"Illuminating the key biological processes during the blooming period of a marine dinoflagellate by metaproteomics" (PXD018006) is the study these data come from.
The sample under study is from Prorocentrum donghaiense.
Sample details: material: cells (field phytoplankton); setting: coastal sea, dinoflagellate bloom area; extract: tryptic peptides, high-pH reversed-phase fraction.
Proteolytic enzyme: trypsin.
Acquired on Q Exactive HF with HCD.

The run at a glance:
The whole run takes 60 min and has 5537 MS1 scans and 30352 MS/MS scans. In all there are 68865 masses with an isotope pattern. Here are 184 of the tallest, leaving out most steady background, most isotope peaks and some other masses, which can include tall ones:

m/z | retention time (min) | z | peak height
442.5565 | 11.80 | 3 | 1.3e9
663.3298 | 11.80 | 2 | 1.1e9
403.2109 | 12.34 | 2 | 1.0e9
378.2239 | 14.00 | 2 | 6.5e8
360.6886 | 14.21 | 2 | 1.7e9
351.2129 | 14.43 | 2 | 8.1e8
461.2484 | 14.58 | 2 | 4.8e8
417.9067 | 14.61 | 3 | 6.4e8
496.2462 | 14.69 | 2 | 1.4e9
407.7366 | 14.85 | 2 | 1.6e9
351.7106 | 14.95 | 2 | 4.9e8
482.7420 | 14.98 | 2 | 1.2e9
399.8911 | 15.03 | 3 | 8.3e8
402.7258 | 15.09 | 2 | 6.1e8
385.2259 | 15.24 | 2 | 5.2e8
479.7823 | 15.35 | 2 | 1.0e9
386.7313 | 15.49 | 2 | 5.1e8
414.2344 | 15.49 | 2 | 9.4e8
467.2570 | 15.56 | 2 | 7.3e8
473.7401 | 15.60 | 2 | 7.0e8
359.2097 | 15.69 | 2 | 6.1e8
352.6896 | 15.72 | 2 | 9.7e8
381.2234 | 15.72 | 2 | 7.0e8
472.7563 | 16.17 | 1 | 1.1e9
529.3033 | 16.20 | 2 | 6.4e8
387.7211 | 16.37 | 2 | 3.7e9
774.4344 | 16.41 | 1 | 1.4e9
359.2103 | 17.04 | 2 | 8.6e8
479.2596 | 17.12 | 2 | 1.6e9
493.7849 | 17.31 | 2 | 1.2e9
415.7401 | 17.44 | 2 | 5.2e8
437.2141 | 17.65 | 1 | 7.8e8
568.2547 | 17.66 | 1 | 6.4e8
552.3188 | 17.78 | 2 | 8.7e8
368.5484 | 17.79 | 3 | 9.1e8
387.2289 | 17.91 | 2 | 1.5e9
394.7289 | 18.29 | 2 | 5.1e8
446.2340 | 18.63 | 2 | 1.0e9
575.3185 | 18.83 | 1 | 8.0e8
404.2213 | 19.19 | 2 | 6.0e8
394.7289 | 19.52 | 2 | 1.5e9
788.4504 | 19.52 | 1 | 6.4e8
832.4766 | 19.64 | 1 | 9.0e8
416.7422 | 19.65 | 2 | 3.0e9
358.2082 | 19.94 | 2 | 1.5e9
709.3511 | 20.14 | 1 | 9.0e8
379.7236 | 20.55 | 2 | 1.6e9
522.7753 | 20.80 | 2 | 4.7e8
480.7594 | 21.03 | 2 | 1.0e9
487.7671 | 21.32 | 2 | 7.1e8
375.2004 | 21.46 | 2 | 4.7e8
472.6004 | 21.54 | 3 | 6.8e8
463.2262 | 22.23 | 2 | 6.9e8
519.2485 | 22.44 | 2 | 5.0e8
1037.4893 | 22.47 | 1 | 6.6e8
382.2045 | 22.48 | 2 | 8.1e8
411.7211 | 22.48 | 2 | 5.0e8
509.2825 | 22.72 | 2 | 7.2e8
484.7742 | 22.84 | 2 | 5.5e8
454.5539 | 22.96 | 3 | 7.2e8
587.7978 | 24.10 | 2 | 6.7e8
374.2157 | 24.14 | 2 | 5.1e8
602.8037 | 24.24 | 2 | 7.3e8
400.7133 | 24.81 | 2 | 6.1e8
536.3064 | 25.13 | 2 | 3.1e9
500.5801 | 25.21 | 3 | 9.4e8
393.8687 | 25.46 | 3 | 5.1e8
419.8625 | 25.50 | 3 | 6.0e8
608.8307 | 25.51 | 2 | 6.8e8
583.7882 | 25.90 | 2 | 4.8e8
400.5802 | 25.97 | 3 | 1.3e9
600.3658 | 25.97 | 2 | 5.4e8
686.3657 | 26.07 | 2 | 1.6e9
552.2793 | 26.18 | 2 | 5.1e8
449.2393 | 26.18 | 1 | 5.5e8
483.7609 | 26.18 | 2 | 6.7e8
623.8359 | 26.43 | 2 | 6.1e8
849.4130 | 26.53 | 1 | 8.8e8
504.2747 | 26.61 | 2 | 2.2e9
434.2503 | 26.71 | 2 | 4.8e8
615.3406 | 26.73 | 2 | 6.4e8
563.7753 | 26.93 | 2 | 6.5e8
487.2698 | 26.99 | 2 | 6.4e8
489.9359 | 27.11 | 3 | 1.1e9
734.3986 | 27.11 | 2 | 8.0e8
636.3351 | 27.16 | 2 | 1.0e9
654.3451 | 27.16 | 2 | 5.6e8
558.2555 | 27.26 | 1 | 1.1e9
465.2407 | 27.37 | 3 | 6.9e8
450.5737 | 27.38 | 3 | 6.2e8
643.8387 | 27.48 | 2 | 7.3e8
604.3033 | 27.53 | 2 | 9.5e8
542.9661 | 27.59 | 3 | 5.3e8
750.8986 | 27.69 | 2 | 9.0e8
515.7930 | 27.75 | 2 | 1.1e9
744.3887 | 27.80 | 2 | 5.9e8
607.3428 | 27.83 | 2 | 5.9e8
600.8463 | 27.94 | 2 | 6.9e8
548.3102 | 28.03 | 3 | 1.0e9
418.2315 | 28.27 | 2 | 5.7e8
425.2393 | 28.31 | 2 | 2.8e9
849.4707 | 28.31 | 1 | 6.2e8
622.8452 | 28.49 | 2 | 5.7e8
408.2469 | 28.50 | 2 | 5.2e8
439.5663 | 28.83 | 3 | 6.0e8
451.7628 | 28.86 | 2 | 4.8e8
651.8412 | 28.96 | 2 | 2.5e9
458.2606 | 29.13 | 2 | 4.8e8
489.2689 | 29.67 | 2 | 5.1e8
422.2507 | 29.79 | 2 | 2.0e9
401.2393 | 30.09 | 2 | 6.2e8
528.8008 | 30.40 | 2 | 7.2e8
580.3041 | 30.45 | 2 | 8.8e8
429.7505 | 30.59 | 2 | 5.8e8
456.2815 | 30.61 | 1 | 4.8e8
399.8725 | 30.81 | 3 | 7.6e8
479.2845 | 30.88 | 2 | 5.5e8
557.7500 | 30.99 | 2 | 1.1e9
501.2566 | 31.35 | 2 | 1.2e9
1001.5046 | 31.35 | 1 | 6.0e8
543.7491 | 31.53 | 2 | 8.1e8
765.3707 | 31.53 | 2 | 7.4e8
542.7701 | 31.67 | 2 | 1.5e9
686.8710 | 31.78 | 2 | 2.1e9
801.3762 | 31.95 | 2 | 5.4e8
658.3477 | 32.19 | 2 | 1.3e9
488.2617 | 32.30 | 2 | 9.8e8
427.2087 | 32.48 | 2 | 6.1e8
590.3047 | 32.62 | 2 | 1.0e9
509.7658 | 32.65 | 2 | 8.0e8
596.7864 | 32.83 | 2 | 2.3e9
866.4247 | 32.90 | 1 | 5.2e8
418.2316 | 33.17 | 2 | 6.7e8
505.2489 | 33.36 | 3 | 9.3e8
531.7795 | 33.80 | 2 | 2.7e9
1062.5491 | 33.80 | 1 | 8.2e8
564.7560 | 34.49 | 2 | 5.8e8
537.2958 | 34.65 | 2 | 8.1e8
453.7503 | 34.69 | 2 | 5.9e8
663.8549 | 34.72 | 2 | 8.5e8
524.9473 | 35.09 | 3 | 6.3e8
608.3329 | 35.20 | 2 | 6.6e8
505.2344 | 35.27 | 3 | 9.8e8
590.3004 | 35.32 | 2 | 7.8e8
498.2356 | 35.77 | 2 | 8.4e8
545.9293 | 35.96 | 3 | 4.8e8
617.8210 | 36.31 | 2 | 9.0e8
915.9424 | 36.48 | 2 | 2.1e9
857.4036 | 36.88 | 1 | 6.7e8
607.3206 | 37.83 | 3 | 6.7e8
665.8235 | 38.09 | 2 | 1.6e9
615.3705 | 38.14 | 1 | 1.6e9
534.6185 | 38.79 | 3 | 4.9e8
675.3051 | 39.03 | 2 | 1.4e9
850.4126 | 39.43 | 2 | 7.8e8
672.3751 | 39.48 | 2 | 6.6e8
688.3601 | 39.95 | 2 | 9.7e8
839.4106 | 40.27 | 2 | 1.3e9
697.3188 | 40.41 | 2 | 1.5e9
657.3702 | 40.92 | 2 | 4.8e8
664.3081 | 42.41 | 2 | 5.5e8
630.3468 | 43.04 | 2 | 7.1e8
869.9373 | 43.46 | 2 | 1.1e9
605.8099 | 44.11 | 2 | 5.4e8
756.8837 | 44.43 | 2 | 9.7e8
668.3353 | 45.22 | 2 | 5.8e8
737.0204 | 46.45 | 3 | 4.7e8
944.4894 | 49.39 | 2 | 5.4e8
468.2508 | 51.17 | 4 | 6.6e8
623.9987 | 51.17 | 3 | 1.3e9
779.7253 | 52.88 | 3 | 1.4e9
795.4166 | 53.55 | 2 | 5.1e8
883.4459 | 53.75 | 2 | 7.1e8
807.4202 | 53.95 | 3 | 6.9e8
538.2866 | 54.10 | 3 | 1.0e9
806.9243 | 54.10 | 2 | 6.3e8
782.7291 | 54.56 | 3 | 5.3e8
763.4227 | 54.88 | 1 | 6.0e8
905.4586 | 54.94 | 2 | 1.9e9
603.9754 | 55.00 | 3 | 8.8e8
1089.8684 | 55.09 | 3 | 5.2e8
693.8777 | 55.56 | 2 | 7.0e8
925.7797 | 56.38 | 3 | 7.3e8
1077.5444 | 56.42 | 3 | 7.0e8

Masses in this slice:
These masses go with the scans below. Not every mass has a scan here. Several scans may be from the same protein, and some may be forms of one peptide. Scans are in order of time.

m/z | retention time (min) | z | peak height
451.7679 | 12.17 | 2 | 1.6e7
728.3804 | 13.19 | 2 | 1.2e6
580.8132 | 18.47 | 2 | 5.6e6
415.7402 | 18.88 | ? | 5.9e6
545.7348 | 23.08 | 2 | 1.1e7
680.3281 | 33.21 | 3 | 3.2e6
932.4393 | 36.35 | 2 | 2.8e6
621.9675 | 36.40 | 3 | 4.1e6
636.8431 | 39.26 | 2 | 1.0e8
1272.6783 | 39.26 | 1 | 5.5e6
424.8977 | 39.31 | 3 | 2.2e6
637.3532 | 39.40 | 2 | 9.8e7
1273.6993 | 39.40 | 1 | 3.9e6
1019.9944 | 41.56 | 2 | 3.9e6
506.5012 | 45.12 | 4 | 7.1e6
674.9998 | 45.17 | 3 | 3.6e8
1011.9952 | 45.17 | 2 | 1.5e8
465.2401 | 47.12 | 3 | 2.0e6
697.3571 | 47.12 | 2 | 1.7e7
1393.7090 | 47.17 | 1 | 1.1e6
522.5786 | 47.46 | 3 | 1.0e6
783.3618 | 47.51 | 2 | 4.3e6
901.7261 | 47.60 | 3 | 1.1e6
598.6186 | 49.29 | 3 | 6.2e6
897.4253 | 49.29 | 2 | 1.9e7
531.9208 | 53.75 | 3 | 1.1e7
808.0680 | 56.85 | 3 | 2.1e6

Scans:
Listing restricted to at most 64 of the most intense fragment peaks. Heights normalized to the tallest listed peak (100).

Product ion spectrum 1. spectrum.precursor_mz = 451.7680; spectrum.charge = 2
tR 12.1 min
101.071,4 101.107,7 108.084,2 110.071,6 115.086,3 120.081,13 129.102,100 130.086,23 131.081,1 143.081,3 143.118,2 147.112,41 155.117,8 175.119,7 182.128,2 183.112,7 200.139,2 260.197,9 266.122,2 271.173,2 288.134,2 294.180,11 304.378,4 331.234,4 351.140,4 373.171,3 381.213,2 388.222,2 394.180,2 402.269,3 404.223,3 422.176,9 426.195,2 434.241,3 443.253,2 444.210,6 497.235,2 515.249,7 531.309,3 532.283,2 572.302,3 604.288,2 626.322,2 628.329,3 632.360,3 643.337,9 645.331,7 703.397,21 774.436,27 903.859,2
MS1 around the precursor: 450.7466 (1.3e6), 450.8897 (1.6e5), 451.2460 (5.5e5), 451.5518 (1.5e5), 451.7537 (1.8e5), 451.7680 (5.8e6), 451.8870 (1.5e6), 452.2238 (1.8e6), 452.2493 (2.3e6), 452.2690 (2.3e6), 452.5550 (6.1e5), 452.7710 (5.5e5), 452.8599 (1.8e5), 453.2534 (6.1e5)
Assignment: none found

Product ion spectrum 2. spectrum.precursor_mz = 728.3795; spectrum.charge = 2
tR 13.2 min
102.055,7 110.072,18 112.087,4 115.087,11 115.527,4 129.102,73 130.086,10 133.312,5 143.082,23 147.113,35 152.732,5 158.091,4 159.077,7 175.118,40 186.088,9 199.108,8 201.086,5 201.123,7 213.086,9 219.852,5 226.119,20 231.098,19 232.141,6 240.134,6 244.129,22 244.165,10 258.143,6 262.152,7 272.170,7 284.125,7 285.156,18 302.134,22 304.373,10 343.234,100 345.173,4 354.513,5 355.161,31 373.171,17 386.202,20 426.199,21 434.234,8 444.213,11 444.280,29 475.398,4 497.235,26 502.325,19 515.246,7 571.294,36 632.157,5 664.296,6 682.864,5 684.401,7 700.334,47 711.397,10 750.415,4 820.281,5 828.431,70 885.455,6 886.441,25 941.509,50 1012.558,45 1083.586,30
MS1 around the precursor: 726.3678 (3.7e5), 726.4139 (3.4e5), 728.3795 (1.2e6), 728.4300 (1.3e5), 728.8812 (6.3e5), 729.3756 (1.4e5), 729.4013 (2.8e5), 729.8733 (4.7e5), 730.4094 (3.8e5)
Assignment: none found

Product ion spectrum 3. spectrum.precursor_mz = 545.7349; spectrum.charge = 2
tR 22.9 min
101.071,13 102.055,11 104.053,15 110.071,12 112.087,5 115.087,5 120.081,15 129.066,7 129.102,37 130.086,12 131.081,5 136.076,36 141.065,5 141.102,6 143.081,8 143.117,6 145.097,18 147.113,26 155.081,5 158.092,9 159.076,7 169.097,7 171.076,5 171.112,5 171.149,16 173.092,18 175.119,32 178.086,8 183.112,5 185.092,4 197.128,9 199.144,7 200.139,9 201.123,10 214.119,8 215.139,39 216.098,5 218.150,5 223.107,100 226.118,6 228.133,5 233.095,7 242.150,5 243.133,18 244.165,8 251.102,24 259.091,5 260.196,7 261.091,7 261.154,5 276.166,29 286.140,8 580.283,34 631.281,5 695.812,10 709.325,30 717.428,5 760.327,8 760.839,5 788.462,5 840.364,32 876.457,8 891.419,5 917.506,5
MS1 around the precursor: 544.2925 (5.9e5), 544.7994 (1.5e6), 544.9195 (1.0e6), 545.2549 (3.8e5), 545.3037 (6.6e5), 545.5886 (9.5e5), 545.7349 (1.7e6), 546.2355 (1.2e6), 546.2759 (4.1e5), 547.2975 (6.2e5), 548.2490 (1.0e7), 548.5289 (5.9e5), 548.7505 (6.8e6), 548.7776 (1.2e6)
Assignment: SYMEGSNFR, more likely than not, 75%
Protein: a variant or close relative of Isopropylmalate dehydrogenase-like domain-containing protein (PCOR1329_LOCUS38274, A0ABN9TE90, Prorocentrum cordatum), if the peptide is right
Peaks accounted for:
- 175.119: y1
- 580.283: y5
- 709.325: y6
- 840.364: y7
- 251.102: b2
- 158.092: y1-NH3
- 233.095: b2-H2O
- 223.107: a2
- 102.055: immonium E
- 104.053: immonium M
- 112.087: immonium R-NH3
- 120.081: immonium F
- 136.076: immonium Y

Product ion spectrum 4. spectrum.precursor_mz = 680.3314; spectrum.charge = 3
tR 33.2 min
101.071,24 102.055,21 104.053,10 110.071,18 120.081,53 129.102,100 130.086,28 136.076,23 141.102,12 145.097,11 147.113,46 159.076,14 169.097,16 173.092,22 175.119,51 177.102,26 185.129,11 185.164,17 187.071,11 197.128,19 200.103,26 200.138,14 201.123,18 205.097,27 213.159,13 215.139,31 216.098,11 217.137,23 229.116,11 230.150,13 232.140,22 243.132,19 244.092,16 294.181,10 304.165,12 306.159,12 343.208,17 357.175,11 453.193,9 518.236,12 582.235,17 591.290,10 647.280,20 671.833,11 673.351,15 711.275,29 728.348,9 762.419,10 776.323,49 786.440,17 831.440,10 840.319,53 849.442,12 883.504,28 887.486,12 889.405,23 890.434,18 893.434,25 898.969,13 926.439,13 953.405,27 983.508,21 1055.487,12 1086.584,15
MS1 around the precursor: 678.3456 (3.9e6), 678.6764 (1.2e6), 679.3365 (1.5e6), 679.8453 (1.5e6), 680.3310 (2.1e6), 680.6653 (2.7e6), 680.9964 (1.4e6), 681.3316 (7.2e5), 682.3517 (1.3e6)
Assignment: TKEVNTLTAQIEEEM(ox)MR, more likely than not, 80%; or TKEVNTLTAQIEEEMM(ox)R, less likely, 15%
Protein: Uncharacterized protein (PCOR1329_LOCUS77234, A0ABN9XJH1, Prorocentrum cordatum)
Peaks accounted for (best match):
- 175.119: y1
- 306.159: y2
- 453.193: y3
- 582.235: y4
- 711.275: y5
- 840.319: y6
- 953.405: y7
- 230.150: b2
- 673.351: b6
- 786.440: b7
- 887.486: b8
- 1086.584: b10
- 518.236: y4-CH4SO
- 647.280: y5-CH4SO
- 776.323: y6-CH4SO
- 889.405: y7-CH4SO
- 101.071: immonium Q
- 102.055: immonium E
- 104.053: immonium M

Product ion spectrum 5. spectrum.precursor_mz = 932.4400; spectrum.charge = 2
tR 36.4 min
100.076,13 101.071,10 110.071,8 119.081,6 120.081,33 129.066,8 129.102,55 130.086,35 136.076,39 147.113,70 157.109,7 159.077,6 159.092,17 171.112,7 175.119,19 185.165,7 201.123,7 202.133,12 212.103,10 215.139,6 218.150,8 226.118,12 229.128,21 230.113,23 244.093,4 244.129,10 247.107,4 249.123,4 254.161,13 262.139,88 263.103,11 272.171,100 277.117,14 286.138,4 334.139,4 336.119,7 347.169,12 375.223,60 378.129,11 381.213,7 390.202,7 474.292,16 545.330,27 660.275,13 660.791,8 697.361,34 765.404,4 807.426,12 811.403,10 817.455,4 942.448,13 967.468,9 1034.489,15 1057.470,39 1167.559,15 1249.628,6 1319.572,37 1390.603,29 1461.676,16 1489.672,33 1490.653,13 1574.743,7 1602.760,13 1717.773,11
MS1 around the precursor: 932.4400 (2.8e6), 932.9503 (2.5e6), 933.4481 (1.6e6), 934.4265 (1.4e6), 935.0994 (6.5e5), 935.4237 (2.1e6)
Assignment: RPLSGADGGMDFDAVIDK, highly likely, 90%
Protein: Uncharacterized protein (PCOR1329_LOCUS60292, A0ABN9VT09, Prorocentrum cordatum)
Peaks accounted for:
- 147.113: y1
- 262.139: y2
- 375.223: y3
- 474.292: y4
- 545.330: y5
- 807.426: y7
- 254.161: b2
- 697.361: b7
- 811.403: b9
- 942.448: b10
- 1057.470: b11
- 1319.572: b13
- 1390.603: b14
- 1489.672: b15
- 1602.760: b16
- 1717.773: b17
- 129.102: y1-H2O
- 130.086: y1-NH3
- 244.129: y2-H2O
- 1461.676: a15
- 101.071: GA-CO internal
- 129.066: GA internal
- 171.112: AV internal
- 201.123: LS internal
- 244.093: GAD internal
- 263.103: DF internal
- 286.138: DAV internal
- 334.139: FDA internal
- 378.129: DFD internal
- 120.081: immonium F

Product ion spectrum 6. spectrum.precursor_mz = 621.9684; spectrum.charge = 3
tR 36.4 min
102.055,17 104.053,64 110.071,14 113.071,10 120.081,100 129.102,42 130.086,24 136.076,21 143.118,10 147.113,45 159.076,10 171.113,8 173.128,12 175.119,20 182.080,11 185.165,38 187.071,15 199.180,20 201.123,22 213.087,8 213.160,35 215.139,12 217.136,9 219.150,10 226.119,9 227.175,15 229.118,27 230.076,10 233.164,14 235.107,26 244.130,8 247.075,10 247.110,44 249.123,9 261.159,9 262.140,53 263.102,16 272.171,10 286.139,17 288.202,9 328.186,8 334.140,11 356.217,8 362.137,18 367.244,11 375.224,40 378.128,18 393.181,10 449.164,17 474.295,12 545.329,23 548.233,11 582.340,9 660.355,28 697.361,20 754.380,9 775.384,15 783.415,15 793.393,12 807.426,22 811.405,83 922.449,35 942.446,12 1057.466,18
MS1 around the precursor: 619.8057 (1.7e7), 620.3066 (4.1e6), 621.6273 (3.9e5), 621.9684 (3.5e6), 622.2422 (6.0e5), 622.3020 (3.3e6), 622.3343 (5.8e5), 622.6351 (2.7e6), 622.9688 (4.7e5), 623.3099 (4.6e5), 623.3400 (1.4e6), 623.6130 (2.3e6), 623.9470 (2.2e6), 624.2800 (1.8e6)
Same neutral mass as scan 5, at another charge and at about the same time. Shared peaks include scan 5's b10, b11, y1, y2, y3, y4, y5 and y7.
Assignment: RPLSGADGGMDFDAVIDK, almost certain, 99%
Protein: Uncharacterized protein (PCOR1329_LOCUS60292, A0ABN9VT09, Prorocentrum cordatum)
Peaks accounted for:
- 147.113: y1
- 262.140: y2
- 375.224: y3
- 474.295: y4
- 545.329: y5
- 660.355: y6
- 807.426: y7
- 922.449: y8
- 367.244: b3
- 582.340: b6
- 697.361: b7
- 754.380: b8
- 811.405: b9
- 942.446: b10
- 1057.466: b11
- 129.102: y1-H2O
- 130.086: y1-NH3
- 244.130: y2-H2O
- 175.119: b3-H2O^2+
- 793.393: b9-H2O
- 783.415: a9
- 143.118: AV-CO internal
- 159.076: AD-CO internal
- 171.113: AV internal
- 173.128: LS-CO internal
- 185.165: VI-CO internal
- 187.071: AD internal
- 201.123: LS internal
- 213.160: VI internal
- 229.118: ID internal
- 230.076: DGG internal
- 235.107: DF-CO internal
- 247.075: MD internal
- 263.102: DF internal
- 286.139: DAV internal
- 328.186: VID internal
- 334.140: FDA internal
- 378.128: DFD internal
- 449.164: DFDA internal
- 104.053: immonium M
- 120.081: immonium F

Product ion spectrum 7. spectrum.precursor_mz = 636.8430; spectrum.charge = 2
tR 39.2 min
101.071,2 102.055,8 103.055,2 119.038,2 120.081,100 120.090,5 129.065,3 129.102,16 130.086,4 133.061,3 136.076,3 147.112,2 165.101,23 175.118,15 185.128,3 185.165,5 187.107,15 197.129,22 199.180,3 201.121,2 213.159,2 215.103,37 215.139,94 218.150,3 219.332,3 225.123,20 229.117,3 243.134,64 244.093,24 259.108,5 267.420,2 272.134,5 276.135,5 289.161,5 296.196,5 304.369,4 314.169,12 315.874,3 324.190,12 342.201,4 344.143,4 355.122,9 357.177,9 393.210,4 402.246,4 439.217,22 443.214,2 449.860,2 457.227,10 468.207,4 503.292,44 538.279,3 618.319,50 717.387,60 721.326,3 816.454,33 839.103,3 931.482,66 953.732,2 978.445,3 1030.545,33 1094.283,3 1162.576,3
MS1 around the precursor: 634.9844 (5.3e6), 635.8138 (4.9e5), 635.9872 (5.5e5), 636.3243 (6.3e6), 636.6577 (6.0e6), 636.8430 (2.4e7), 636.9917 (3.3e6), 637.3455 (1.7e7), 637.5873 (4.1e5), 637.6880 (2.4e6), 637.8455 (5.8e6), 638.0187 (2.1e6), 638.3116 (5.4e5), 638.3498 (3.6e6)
Assignment: ELVDVVDTLNR, almost certain, 99%
Protein: Uncharacterized protein (PCOR1329_LOCUS79978, A0ABN9XYE4, Prorocentrum cordatum)
Peaks accounted for:
- 175.118: y1
- 289.161: y2
- 402.246: y3
- 503.292: y4
- 618.319: y5
- 717.387: y6
- 816.454: y7
- 931.482: y8
- 1030.545: y9
- 243.134: b2
- 342.201: b3
- 457.227: b4
- 272.134: y2-NH3
- 225.123: b2-H2O
- 324.190: b3-H2O
- 439.217: b4-H2O
- 102.055: a1
- 215.139: a2
- 185.165: LV-CO internal
- 187.107: VD-CO internal
- 213.159: LV internal
- 215.103: VD internal
- 314.169: VDV internal

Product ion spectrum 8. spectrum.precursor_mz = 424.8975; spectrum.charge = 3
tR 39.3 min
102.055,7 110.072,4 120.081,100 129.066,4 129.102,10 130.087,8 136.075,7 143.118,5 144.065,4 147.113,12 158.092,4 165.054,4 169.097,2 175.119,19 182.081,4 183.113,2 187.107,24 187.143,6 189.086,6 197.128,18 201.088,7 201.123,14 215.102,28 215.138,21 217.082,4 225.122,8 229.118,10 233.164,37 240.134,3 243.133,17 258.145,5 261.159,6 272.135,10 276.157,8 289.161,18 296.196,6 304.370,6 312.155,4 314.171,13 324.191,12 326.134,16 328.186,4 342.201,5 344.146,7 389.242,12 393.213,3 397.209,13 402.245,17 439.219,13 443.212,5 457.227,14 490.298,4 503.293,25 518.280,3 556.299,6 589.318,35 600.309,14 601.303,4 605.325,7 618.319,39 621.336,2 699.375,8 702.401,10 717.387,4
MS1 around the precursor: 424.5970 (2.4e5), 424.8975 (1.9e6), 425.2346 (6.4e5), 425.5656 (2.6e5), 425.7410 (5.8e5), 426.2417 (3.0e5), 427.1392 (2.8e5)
The same neutral mass as scan 7, in a different charge state and at about the same time. Recurring here: scan 7's b3, b4, y1, y2, y3, y4, y5 and y6.
Assignment: ELVDVVDTLNR, almost certain, 99%
Protein: Uncharacterized protein (PCOR1329_LOCUS79978, A0ABN9XYE4, Prorocentrum cordatum)
Peaks accounted for:
- 175.119: y1
- 289.161: y2
- 402.245: y3
- 503.293: y4
- 618.319: y5
- 717.387: y6
- 243.133: b2
- 342.201: b3
- 457.227: b4
- 556.299: b5
- 158.092: y1-NH3
- 272.135: y2-NH3
- 600.309: y5-H2O
- 699.375: y6-H2O
- 225.122: b2-H2O
- 324.191: b3-H2O
- 439.219: b4-H2O
- 102.055: a1
- 215.138: a2
- 314.171: VDV internal
- 328.186: LVD internal

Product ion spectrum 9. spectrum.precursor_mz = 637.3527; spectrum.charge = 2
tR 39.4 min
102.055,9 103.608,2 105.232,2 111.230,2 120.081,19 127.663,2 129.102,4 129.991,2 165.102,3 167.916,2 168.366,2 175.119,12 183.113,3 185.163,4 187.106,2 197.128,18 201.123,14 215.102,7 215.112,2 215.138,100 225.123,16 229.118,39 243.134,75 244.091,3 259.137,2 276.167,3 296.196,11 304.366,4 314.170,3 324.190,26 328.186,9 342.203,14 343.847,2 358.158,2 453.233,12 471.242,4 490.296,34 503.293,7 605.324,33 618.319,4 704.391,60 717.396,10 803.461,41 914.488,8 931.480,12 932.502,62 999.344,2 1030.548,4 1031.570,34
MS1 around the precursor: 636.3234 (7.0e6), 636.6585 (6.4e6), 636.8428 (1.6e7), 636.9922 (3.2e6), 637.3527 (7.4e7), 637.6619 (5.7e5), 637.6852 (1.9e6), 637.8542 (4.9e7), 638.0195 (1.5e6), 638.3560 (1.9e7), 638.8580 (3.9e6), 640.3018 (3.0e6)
Assignment: ELVDVIDTITR, highly likely, 85%
Peaks accounted for:
- 175.119: y1
- 276.167: y2
- 490.296: y4
- 605.324: y5
- 932.502: y8
- 1031.570: y9
- 243.134: b2
- 342.203: b3
- 259.137: y2-NH3
- 914.488: y8-H2O
- 225.123: b2-H2O
- 324.190: b3-H2O
- 102.055: a1
- 215.138: a2
- 187.106: VD-CO internal
- 201.123: ID-CO internal
- 215.102: VD internal
- 229.118: ID internal
- 314.170: VDV internal
- 328.186: LVD internal

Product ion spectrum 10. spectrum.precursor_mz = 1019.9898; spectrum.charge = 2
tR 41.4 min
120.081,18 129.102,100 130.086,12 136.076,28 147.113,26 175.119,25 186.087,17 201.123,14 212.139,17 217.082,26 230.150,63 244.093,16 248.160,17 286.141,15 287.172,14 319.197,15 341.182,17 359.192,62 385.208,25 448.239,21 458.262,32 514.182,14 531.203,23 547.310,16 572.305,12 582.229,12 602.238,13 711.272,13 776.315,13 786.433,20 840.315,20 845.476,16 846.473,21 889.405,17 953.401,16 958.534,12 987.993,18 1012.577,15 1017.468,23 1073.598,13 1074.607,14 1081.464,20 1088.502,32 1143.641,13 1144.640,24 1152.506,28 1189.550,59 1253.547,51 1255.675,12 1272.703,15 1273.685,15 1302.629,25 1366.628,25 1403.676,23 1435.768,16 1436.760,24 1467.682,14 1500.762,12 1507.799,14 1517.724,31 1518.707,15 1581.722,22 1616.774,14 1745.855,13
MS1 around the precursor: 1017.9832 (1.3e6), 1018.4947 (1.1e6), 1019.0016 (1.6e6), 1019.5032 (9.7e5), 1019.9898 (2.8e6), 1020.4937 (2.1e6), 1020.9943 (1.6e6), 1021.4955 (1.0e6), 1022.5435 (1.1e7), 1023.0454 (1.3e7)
Assignment: TKEVNTLTAQIEEEMM(ox)R, about even, 50%; or TKEVNTLTAQIEEEM(ox)MR, about even, 45%
Protein: Uncharacterized protein (PCOR1329_LOCUS77234, A0ABN9XJH1, Prorocentrum cordatum)
Peaks accounted for (best match):
- 175.119: y1
- 582.229: y4
- 711.272: y5
- 840.315: y6
- 953.401: y7
- 1081.464: y8
- 1152.506: y9
- 1253.547: y10
- 1366.628: y11
- 1467.682: y12
- 1581.722: y13
- 230.150: b2
- 359.192: b3
- 458.262: b4
- 572.305: b5
- 786.433: b7
- 958.534: b9
- 889.405: y7-CH4SO
- 1017.468: y8-CH4SO
- 1088.502: y9-CH4SO
- 1189.550: y10-CH4SO
- 1302.629: y11-CH4SO
- 1403.676: y12-CH4SO
- 1517.724: y13-CH4SO
- 212.139: b2-H2O
- 341.182: b3-H2O
- 987.993: precursor-CH4SO^2+

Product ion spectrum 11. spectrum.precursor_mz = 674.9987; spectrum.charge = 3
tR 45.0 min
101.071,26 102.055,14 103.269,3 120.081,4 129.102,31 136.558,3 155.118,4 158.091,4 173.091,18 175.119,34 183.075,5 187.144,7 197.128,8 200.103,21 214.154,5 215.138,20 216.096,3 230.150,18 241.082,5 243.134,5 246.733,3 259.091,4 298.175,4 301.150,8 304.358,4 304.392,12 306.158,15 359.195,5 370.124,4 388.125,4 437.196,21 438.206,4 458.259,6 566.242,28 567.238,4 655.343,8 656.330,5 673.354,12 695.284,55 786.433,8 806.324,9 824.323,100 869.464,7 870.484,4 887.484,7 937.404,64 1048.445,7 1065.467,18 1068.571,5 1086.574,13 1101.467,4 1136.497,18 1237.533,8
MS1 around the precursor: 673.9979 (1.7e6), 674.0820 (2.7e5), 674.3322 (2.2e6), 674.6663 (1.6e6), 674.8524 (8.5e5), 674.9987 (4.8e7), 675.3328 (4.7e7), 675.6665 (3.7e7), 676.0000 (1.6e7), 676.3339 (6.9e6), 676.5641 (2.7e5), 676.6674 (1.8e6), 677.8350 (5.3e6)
Assignment: TKEVNTLTAQIEEEMMR, almost certain, 99%
Protein: Uncharacterized protein (PCOR1329_LOCUS77234, A0ABN9XJH1, Prorocentrum cordatum)
Peaks accounted for:
- 175.119: y1
- 306.158: y2
- 437.196: y3
- 566.242: y4
- 695.284: y5
- 824.323: y6
- 937.404: y7
- 1065.467: y8
- 1136.497: y9
- 1237.533: y10
- 230.150: b2
- 359.195: b3
- 458.259: b4
- 673.354: b6
- 786.433: b7
- 887.484: b8
- 1086.574: b10
- 158.091: y1-NH3
- 806.324: y6-H2O
- 1048.445: y8-NH3
- 655.343: b6-H2O
- 656.330: b6-NH3
- 869.464: b8-H2O
- 1068.571: b10-H2O
- 173.091: TA internal
- 187.144: TL-CO internal
- 197.128: TL-H2O internal
- 200.103: AQ internal
- 215.138: TL internal
- 216.096: NT internal
- 241.082: EE-H2O internal
- 243.134: IE internal
- 259.091: EE internal
- 301.150: TAQ internal
- 101.071: immonium Q
- 102.055: immonium E

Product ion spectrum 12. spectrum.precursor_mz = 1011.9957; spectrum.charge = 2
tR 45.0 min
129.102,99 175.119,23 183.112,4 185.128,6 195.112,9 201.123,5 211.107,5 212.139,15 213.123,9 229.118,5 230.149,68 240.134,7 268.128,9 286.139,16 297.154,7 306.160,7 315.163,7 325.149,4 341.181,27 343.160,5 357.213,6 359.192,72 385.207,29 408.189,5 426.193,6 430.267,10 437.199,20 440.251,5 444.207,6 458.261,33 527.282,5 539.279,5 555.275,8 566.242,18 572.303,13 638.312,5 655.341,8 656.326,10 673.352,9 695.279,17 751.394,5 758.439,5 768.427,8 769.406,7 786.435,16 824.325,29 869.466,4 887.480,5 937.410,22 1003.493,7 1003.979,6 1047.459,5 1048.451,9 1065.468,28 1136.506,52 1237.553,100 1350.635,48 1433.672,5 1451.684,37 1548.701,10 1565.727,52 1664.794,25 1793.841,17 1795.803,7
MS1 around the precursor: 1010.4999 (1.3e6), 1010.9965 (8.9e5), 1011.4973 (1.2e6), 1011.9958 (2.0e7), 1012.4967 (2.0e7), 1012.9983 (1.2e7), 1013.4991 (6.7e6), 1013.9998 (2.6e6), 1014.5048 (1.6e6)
The same neutral mass as scan 11, in a different charge state and at about the same time. Shared peaks include that scan's y3, y4, y5, y6, y7, y8, y9 and y10.
Assignment: TKEVNTLTAQIEEEMMR, almost certain, 99%
Protein: Uncharacterized protein (PCOR1329_LOCUS77234, A0ABN9XJH1, Prorocentrum cordatum)
Peaks accounted for:
- 175.119: y1
- 306.160: y2
- 437.199: y3
- 566.242: y4
- 695.279: y5
- 824.325: y6
- 937.410: y7
- 1065.468: y8
- 1136.506: y9
- 1237.553: y10
- 1350.635: y11
- 1451.684: y12
- 1565.727: y13
- 1664.794: y14
- 1793.841: y15
- 230.149: b2
- 359.192: b3
- 458.261: b4
- 572.303: b5
- 673.352: b6
- 786.435: b7
- 887.480: b8
- 1047.459: y8-H2O
- 1048.451: y8-NH3
- 1433.672: y12-H2O
- 1548.701: y13-NH3
- 212.139: b2-H2O
- 213.123: b2-NH3
- 341.181: b3-H2O
- 440.251: b4-H2O
- 555.275: b5-NH3
- 655.341: b6-H2O
- 656.326: b6-NH3
- 768.427: b7-H2O
- 769.406: b7-NH3
- 869.466: b8-H2O
- 430.267: a4
- 758.439: a7
- 201.123: EV-CO internal
- 211.107: EV-H2O internal
- 229.118: EV internal
- 297.154: VNT-H2O internal
- 315.163: VNT internal
- 325.149: EVN-H2O internal
- 343.160: EVN internal
- 357.213: KEV internal
- 444.207: EVNT internal

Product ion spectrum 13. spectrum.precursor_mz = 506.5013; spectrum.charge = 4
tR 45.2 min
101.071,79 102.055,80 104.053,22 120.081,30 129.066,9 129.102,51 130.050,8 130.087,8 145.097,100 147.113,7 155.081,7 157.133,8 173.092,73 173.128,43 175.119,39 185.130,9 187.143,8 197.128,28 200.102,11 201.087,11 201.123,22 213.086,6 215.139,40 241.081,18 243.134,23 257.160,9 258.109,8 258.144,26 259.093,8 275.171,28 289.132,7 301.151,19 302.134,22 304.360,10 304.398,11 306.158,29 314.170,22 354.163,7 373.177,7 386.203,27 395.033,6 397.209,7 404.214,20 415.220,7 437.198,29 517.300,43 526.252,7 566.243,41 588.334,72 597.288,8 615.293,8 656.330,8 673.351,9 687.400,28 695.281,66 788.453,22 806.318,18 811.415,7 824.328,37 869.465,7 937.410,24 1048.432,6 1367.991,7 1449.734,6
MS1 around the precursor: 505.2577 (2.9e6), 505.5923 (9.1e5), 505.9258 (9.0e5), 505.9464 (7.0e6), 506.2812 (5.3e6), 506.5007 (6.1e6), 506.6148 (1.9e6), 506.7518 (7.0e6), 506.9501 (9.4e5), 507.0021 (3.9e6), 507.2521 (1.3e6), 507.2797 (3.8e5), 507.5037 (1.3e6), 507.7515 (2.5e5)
Same neutral mass as scan 12, at another charge and at about the same time. Shared peaks include that scan's b6, y1, y2, y3, y4, y5, y6 and y7.
Assignment: TKEVNTLTAQIEEEMMR, almost certain, 98%
Protein: Uncharacterized protein (PCOR1329_LOCUS77234, A0ABN9XJH1, Prorocentrum cordatum)
Peaks accounted for:
- 175.119: y1
- 306.158: y2
- 437.198: y3
- 566.243: y4
- 695.281: y5
- 824.328: y6
- 937.410: y7
- 673.351: b6
- 289.132: y2-NH3
- 806.318: y6-H2O
- 1048.432: y8-NH3
- 656.330: b6-NH3
- 869.465: b8-H2O
- 301.151: TAQ internal
- 101.071: immonium Q
- 102.055: immonium E
- 104.053: immonium M

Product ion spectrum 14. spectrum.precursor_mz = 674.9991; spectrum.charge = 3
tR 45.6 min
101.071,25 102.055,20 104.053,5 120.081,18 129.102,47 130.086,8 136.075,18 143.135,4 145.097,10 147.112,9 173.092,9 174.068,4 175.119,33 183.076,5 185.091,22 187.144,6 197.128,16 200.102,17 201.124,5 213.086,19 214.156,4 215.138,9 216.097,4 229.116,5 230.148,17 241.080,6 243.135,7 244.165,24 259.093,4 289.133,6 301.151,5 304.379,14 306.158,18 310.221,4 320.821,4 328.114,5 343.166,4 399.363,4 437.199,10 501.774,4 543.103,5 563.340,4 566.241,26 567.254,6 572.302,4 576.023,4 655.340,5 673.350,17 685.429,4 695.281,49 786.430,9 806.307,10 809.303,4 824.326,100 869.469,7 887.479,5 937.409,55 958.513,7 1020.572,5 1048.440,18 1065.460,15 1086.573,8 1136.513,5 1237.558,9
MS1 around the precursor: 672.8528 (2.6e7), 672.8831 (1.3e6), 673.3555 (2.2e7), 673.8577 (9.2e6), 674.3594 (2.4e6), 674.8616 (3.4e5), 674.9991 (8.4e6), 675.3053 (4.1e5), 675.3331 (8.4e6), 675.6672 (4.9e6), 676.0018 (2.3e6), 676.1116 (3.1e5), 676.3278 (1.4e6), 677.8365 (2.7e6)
The same neutral mass as scan 13, in a different charge state and at about the same time. Recurring here: scan 13's b6, y1, y2, y3, y4, y5, y6 and y7.
Assignment: TKEVNTLTAQIEEEMMR, almost certain, 99%
Protein: Uncharacterized protein (PCOR1329_LOCUS77234, A0ABN9XJH1, Prorocentrum cordatum)
Peaks accounted for:
- 175.119: y1
- 306.158: y2
- 437.199: y3
- 566.241: y4
- 695.281: y5
- 824.326: y6
- 937.409: y7
- 1065.460: y8
- 1136.513: y9
- 1237.558: y10
- 230.148: b2
- 572.302: b5
- 673.350: b6
- 786.430: b7
- 887.479: b8
- 958.513: b9
- 1086.573: b10
- 289.133: y2-NH3
- 806.307: y6-H2O
- 1048.440: y8-NH3
- 655.340: b6-H2O
- 869.469: b8-H2O
- 145.097: TA-CO internal
- 173.092: TA internal
- 187.144: TL-CO internal
- 197.128: TL-H2O internal
- 200.102: AQ internal
- 201.124: EV-CO internal
- 215.138: TL internal
- 216.097: NT internal
- 229.116: EV internal
- 241.080: EE-H2O internal
- 243.135: IE internal
- 259.093: EE internal
- 301.151: TAQ internal
- 101.071: immonium Q
- 102.055: immonium E
- 104.053: immonium M

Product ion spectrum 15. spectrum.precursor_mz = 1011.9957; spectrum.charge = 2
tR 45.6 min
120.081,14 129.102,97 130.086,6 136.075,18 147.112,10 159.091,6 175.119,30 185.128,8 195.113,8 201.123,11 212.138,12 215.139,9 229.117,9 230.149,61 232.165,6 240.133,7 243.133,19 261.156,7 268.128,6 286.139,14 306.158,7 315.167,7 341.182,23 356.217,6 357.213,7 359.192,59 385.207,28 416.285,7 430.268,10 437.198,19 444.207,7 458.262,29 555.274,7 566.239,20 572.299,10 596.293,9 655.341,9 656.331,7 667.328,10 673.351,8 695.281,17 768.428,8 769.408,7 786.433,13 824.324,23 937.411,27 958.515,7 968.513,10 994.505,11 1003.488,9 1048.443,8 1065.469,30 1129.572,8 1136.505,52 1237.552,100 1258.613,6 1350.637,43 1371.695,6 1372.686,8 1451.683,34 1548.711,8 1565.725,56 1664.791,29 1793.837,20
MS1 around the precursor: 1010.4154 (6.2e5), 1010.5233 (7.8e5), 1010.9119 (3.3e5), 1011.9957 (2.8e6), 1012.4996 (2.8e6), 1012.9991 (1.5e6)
Same precursor as scan 12. Shared peaks include scan 12's y8, y9, y10, y11, y12, y13, y14 and y15.
Assignment: TKEVNTLTAQIEEEMMR, almost certain, 99%
Protein: Uncharacterized protein (PCOR1329_LOCUS77234, A0ABN9XJH1, Prorocentrum cordatum)
Peaks accounted for:
- 175.119: y1
- 306.158: y2
- 437.198: y3
- 566.239: y4
- 695.281: y5
- 824.324: y6
- 937.411: y7
- 1065.469: y8
- 1136.505: y9
- 1237.552: y10
- 1350.637: y11
- 1451.683: y12
- 1565.725: y13
- 1664.791: y14
- 1793.837: y15
- 230.149: b2
- 359.192: b3
- 458.262: b4
- 572.299: b5
- 673.351: b6
- 786.433: b7
- 958.515: b9
- 1048.443: y8-NH3
- 1548.711: y13-NH3
- 212.138: b2-H2O
- 341.182: b3-H2O
- 555.274: b5-NH3
- 655.341: b6-H2O
- 768.428: b7-H2O
- 769.408: b7-NH3
- 430.268: a4
- 1003.488: precursor-NH3^2+
- 201.123: EV-CO internal
- 215.139: TL internal
- 229.117: EV internal
- 243.133: IE internal
- 315.167: VNT internal
- 357.213: KEV internal
- 444.207: EVNT internal

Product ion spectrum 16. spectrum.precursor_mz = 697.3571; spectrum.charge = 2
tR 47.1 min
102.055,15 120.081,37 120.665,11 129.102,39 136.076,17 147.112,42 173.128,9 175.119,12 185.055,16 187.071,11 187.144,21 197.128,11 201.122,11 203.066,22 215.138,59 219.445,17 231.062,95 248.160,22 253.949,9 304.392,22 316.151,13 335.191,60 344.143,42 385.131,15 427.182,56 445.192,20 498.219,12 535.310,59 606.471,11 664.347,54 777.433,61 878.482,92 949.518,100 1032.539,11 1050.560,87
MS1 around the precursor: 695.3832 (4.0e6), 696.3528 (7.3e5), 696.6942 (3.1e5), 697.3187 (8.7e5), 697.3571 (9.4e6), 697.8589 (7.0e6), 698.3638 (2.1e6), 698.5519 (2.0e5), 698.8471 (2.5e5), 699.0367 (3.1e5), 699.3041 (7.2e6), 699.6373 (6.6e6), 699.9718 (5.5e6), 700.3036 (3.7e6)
Assignment: DDLTATIESLSTK, almost certain, 99%
Protein: Uncharacterized protein (PCOR1329_LOCUS79978, A0ABN9XYE4, Prorocentrum cordatum)
Peaks accounted for:
- 147.112: y1
- 248.160: y2
- 335.191: y3
- 535.310: y5
- 664.347: y6
- 777.433: y7
- 878.482: y8
- 949.518: y9
- 1050.560: y10
- 231.062: b2
- 344.143: b3
- 445.192: b4
- 129.102: y1-H2O
- 427.182: b4-H2O
- 498.219: b5-H2O
- 203.066: a2
- 316.151: a3
- 173.128: SL-CO internal
- 187.144: LT-CO internal
- 197.128: LT-H2O internal
- 201.122: SL internal
- 215.138: LT internal
- 102.055: immonium E

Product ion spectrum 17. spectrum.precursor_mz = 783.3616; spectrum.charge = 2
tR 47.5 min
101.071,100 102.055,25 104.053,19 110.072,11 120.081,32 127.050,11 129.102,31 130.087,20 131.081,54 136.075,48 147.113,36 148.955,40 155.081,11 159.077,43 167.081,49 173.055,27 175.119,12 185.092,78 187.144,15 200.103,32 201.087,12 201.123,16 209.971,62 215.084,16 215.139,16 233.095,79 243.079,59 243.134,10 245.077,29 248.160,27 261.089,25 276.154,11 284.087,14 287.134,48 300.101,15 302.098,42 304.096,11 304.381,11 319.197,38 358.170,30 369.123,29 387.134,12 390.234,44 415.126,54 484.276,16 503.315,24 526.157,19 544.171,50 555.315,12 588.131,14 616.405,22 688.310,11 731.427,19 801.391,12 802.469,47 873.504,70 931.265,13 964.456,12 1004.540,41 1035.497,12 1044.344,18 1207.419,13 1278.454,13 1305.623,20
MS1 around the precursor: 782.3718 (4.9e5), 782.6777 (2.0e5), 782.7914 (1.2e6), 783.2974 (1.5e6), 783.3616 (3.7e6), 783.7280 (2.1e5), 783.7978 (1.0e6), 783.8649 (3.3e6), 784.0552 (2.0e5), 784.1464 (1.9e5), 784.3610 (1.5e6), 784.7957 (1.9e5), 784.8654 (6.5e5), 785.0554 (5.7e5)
Assignment: EMGDEMAADLLAATK, almost certain, 99%
Protein: Uncharacterized protein (PCOR1329_LOCUS77234, A0ABN9XJH1, Prorocentrum cordatum)
Peaks accounted for:
- 147.113: y1
- 248.160: y2
- 319.197: y3
- 390.234: y4
- 503.315: y5
- 616.405: y6
- 731.427: y7
- 802.469: y8
- 873.504: y9
- 1004.540: y10
- 1305.623: y13
- 261.089: b2
- 129.102: y1-H2O
- 130.087: y1-NH3
- 243.079: b2-H2O
- 300.101: b3-H2O
- 415.126: b4-H2O
- 544.171: b5-H2O
- 102.055: a1
- 233.095: a2
- 284.087: GDE-H2O internal
- 302.098: GDE internal
- 304.096: MGD internal
- 104.053: immonium M

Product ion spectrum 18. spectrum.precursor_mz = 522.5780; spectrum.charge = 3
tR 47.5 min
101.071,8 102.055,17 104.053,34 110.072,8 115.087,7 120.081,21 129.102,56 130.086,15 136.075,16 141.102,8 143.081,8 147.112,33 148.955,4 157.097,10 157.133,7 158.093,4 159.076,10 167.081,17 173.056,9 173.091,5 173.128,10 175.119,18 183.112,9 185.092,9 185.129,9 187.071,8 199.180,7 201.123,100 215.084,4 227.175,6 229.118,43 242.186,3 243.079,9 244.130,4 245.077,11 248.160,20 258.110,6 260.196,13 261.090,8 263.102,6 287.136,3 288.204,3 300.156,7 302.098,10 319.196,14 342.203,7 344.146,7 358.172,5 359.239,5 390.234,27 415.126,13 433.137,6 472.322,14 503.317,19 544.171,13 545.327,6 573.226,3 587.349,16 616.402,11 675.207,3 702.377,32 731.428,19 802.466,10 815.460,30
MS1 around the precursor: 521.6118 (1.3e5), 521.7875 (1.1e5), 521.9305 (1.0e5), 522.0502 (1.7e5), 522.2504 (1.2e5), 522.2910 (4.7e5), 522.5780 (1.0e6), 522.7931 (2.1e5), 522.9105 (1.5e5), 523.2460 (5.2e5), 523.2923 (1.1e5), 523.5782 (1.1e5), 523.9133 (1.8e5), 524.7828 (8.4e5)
Same neutral mass as scan 17, at another charge and at about the same time. Recurring here: scan 17's y1, y2, y3, y4, y5, y6, y7 and y8.
Assignment: EMGDEMAADLLAATK, almost certain, 99%
Protein: Uncharacterized protein (PCOR1329_LOCUS77234, A0ABN9XJH1, Prorocentrum cordatum)
Peaks accounted for:
- 147.112: y1
- 248.160: y2
- 319.196: y3
- 390.234: y4
- 503.317: y5
- 616.402: y6
- 731.428: y7
- 802.466: y8
- 261.090: b2
- 433.137: b4
- 129.102: y1-H2O
- 130.086: y1-NH3
- 243.079: b2-H2O
- 415.126: b4-H2O
- 544.171: b5-H2O
- 675.207: b6-H2O
- 102.055: a1
- 244.130: AAT internal
- 258.110: AAD internal
- 300.156: ADL internal
- 302.098: GDE internal
- 342.203: DLL internal
- 104.053: immonium M

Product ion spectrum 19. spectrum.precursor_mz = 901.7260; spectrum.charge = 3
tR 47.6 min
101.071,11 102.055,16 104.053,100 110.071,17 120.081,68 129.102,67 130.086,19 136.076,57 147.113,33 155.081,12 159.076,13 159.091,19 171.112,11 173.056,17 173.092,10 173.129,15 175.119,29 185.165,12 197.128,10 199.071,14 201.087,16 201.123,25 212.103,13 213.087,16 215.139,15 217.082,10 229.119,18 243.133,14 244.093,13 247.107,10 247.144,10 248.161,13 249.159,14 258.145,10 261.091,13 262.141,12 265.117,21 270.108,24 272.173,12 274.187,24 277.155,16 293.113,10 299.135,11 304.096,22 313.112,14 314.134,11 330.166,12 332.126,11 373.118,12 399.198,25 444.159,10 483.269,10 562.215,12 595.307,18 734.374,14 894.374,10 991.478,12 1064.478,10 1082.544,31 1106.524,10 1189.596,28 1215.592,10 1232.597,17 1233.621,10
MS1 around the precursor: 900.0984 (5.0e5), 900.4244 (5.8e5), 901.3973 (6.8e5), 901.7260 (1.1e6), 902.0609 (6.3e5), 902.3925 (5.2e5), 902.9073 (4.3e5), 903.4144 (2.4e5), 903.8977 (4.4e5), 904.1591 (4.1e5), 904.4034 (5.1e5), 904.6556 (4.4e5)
Assignment: unidentified

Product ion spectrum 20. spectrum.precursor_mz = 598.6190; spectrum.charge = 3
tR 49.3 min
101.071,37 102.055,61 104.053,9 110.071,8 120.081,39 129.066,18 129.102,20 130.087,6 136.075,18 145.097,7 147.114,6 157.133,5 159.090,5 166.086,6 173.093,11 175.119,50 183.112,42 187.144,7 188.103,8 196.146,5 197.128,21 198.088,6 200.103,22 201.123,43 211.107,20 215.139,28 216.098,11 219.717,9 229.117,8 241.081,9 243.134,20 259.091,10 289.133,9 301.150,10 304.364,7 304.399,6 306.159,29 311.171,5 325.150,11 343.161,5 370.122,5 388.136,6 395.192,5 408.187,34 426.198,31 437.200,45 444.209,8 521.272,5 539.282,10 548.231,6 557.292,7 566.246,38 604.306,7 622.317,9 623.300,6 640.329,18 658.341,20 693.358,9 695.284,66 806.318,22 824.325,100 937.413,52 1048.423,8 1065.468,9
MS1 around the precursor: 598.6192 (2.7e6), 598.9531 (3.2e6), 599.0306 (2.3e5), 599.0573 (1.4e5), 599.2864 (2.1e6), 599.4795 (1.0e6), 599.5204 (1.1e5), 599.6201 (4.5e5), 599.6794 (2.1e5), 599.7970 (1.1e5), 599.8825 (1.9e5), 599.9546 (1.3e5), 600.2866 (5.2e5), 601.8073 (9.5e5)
Against scan 11, the neutral mass is about 229.14 Da lighter. Shared peaks include that scan's y1, y2, y3, y4, y5, y6, y7 and y8. Shifted by that mass: that scan's b4 to 229.117 (b2 here), b6 to 444.209 (b4 here), b7 to 557.292 (b5 here), b8 to 658.341 (b6 here).
Assignment: EVNTLTAQIEEEMMR, almost certain, 99%
Protein: Uncharacterized protein (PCOR1329_LOCUS77234, A0ABN9XJH1, Prorocentrum cordatum)
Peaks accounted for:
- 175.119: y1
- 306.159: y2
- 437.200: y3
- 566.246: y4
- 695.284: y5
- 824.325: y6
- 937.413: y7
- 1065.468: y8
- 229.117: b2
- 343.161: b3
- 444.209: b4
- 557.292: b5
- 658.341: b6
- 289.133: y2-NH3
- 548.231: y4-H2O
- 806.318: y6-H2O
- 211.107: b2-H2O
- 325.150: b3-H2O
- 426.198: b4-H2O
- 539.282: b5-H2O
- 640.329: b6-H2O
- 102.055: a1
- 201.123: a2
- 145.097: TA-CO internal
- 173.093: TA internal
- 187.144: TL-CO internal
- 188.103: NT-CO internal
- 197.128: TL-H2O internal
- 198.088: NT-H2O internal
- 200.103: AQ internal
- 215.139: TL internal
- 216.098: NT internal
- 241.081: EE-H2O internal
- 243.134: IE internal
- 259.091: EE internal
- 301.150: TAQ internal
- 370.122: EEE-H2O internal
- 388.136: EEE internal
- 101.071: immonium Q
- 104.053: immonium M

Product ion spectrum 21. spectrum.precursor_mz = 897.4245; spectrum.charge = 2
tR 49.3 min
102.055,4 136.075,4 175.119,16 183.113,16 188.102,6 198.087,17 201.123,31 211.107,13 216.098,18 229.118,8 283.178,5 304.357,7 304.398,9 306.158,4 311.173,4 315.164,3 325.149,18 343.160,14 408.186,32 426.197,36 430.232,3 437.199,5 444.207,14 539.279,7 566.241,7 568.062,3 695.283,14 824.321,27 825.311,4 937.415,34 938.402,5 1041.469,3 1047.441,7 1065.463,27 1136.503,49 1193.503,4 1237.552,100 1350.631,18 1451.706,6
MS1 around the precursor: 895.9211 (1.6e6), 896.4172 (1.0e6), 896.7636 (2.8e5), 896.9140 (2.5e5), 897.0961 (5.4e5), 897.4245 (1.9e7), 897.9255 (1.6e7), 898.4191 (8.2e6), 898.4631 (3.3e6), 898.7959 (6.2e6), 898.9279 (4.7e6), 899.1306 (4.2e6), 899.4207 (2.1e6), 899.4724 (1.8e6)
The same neutral mass as scan 20, at another charge and at about the same time. Shared peaks include scan 20's y1, y2, y3, y4, y5, y6, y7 and y8.
Assignment: EVNTLTAQIEEEMMR, almost certain, 99%
Protein: Uncharacterized protein (PCOR1329_LOCUS77234, A0ABN9XJH1, Prorocentrum cordatum)
Peaks accounted for:
- 175.119: y1
- 306.158: y2
- 437.199: y3
- 566.241: y4
- 695.283: y5
- 824.321: y6
- 937.415: y7
- 1065.463: y8
- 1136.503: y9
- 1237.552: y10
- 1350.631: y11
- 229.118: b2
- 343.160: b3
- 444.207: b4
- 211.107: b2-H2O
- 325.149: b3-H2O
- 426.197: b4-H2O
- 539.279: b5-H2O
- 102.055: a1
- 201.123: a2
- 315.164: a3
- 188.102: NT-CO internal
- 198.087: NT-H2O internal
- 216.098: NT internal
- 430.232: NTLT internal

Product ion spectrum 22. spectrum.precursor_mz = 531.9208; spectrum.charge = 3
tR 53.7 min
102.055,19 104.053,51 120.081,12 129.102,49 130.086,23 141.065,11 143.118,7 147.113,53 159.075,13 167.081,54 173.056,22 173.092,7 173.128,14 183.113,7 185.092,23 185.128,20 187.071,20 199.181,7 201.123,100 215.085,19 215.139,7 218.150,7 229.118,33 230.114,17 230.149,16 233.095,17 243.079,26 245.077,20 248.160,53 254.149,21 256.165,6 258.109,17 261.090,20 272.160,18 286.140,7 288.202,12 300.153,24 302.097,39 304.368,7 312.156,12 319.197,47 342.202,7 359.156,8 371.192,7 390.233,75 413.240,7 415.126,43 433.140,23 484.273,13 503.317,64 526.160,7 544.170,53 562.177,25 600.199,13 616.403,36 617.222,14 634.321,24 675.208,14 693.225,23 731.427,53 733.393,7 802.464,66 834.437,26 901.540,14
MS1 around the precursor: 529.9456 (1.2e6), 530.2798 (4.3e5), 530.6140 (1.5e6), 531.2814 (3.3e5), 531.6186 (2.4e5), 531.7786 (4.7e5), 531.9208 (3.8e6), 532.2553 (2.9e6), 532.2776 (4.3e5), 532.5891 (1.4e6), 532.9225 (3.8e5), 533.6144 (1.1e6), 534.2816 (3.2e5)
Assignment: unidentified

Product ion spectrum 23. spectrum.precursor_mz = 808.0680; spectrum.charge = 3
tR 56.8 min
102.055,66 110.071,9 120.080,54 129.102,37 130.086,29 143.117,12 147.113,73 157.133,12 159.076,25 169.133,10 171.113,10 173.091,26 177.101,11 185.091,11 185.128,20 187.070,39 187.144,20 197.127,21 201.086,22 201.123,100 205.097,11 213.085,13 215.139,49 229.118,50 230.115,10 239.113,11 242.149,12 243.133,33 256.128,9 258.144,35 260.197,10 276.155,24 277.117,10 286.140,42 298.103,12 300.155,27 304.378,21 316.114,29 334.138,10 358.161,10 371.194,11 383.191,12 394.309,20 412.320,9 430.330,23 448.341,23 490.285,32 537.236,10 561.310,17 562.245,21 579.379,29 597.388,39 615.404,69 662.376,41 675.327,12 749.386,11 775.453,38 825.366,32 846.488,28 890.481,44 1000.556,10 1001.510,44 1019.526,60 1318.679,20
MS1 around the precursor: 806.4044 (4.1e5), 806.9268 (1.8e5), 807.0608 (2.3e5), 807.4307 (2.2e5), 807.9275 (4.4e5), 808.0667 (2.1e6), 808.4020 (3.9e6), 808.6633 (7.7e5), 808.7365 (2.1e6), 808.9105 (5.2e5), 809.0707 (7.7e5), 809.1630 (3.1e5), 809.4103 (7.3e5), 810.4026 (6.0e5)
Assignment: no peptide assigned

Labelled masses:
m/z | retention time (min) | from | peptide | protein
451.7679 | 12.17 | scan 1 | unknown | -
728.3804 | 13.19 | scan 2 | unknown | -
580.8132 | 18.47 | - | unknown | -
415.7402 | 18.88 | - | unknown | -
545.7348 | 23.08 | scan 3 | SYMEGSNFR (uncertain) | a variant or close relative of Isopropylmalate dehydrogenase-like domain-containing protein (A0ABN9TE90), if the peptide is right
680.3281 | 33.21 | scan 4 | TKEVNTLTAQIEEEM(ox)MR (site uncertain) | Uncharacterized protein (A0ABN9XJH1)
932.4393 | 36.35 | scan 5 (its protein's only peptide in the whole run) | RPLSGADGGMDFDAVIDK | Uncharacterized protein (A0ABN9VT09) (rests on one peptide)
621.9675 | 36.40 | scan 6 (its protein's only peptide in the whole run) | RPLSGADGGMDFDAVIDK | Uncharacterized protein (A0ABN9VT09) (rests on one peptide)
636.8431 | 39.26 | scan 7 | ELVDVVDTLNR | Uncharacterized protein (A0ABN9XYE4)
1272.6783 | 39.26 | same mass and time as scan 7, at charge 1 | ELVDVVDTLNR | Uncharacterized protein (A0ABN9XYE4)
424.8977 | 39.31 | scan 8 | ELVDVVDTLNR | Uncharacterized protein (A0ABN9XYE4)
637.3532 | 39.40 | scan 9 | ELVDVIDTITR | -
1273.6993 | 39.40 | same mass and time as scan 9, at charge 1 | ELVDVIDTITR | -
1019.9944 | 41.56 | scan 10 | TKEVNTLTAQIEEEMM(ox)R (site uncertain) | Uncharacterized protein (A0ABN9XJH1)
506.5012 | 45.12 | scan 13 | TKEVNTLTAQIEEEMMR | Uncharacterized protein (A0ABN9XJH1)
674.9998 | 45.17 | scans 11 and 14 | TKEVNTLTAQIEEEMMR | Uncharacterized protein (A0ABN9XJH1)
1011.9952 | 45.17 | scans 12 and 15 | TKEVNTLTAQIEEEMMR | Uncharacterized protein (A0ABN9XJH1)
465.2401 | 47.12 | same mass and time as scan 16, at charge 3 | DDLTATIESLSTK | Uncharacterized protein (A0ABN9XYE4)
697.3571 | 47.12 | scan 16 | DDLTATIESLSTK | Uncharacterized protein (A0ABN9XYE4)
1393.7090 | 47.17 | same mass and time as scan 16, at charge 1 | DDLTATIESLSTK | Uncharacterized protein (A0ABN9XYE4)
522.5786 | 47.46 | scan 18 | EMGDEMAADLLAATK | Uncharacterized protein (A0ABN9XJH1)
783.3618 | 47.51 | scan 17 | EMGDEMAADLLAATK | Uncharacterized protein (A0ABN9XJH1)
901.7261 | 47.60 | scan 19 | unknown | -
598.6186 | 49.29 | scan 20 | EVNTLTAQIEEEMMR | Uncharacterized protein (A0ABN9XJH1)
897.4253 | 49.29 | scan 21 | EVNTLTAQIEEEMMR | Uncharacterized protein (A0ABN9XJH1)
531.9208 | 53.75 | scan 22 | unknown | -
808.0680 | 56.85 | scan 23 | unknown | -

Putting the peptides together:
- Scans 4, 10, 11, 12, 13, 14, 15, 17, 18, 20 and 21: 3 peptides of Uncharacterized protein (PCOR1329_LOCUS77234, A0ABN9XJH1, Prorocentrum cordatum). These scans cover residues 210-224 and 241-257 of its 331 residues.
- Scans 7, 8 and 16: 2 peptides of Uncharacterized protein (PCOR1329_LOCUS79978, A0ABN9XYE4, Prorocentrum cordatum). These scans cover residues 134-144 and 460-472 of its 699 residues.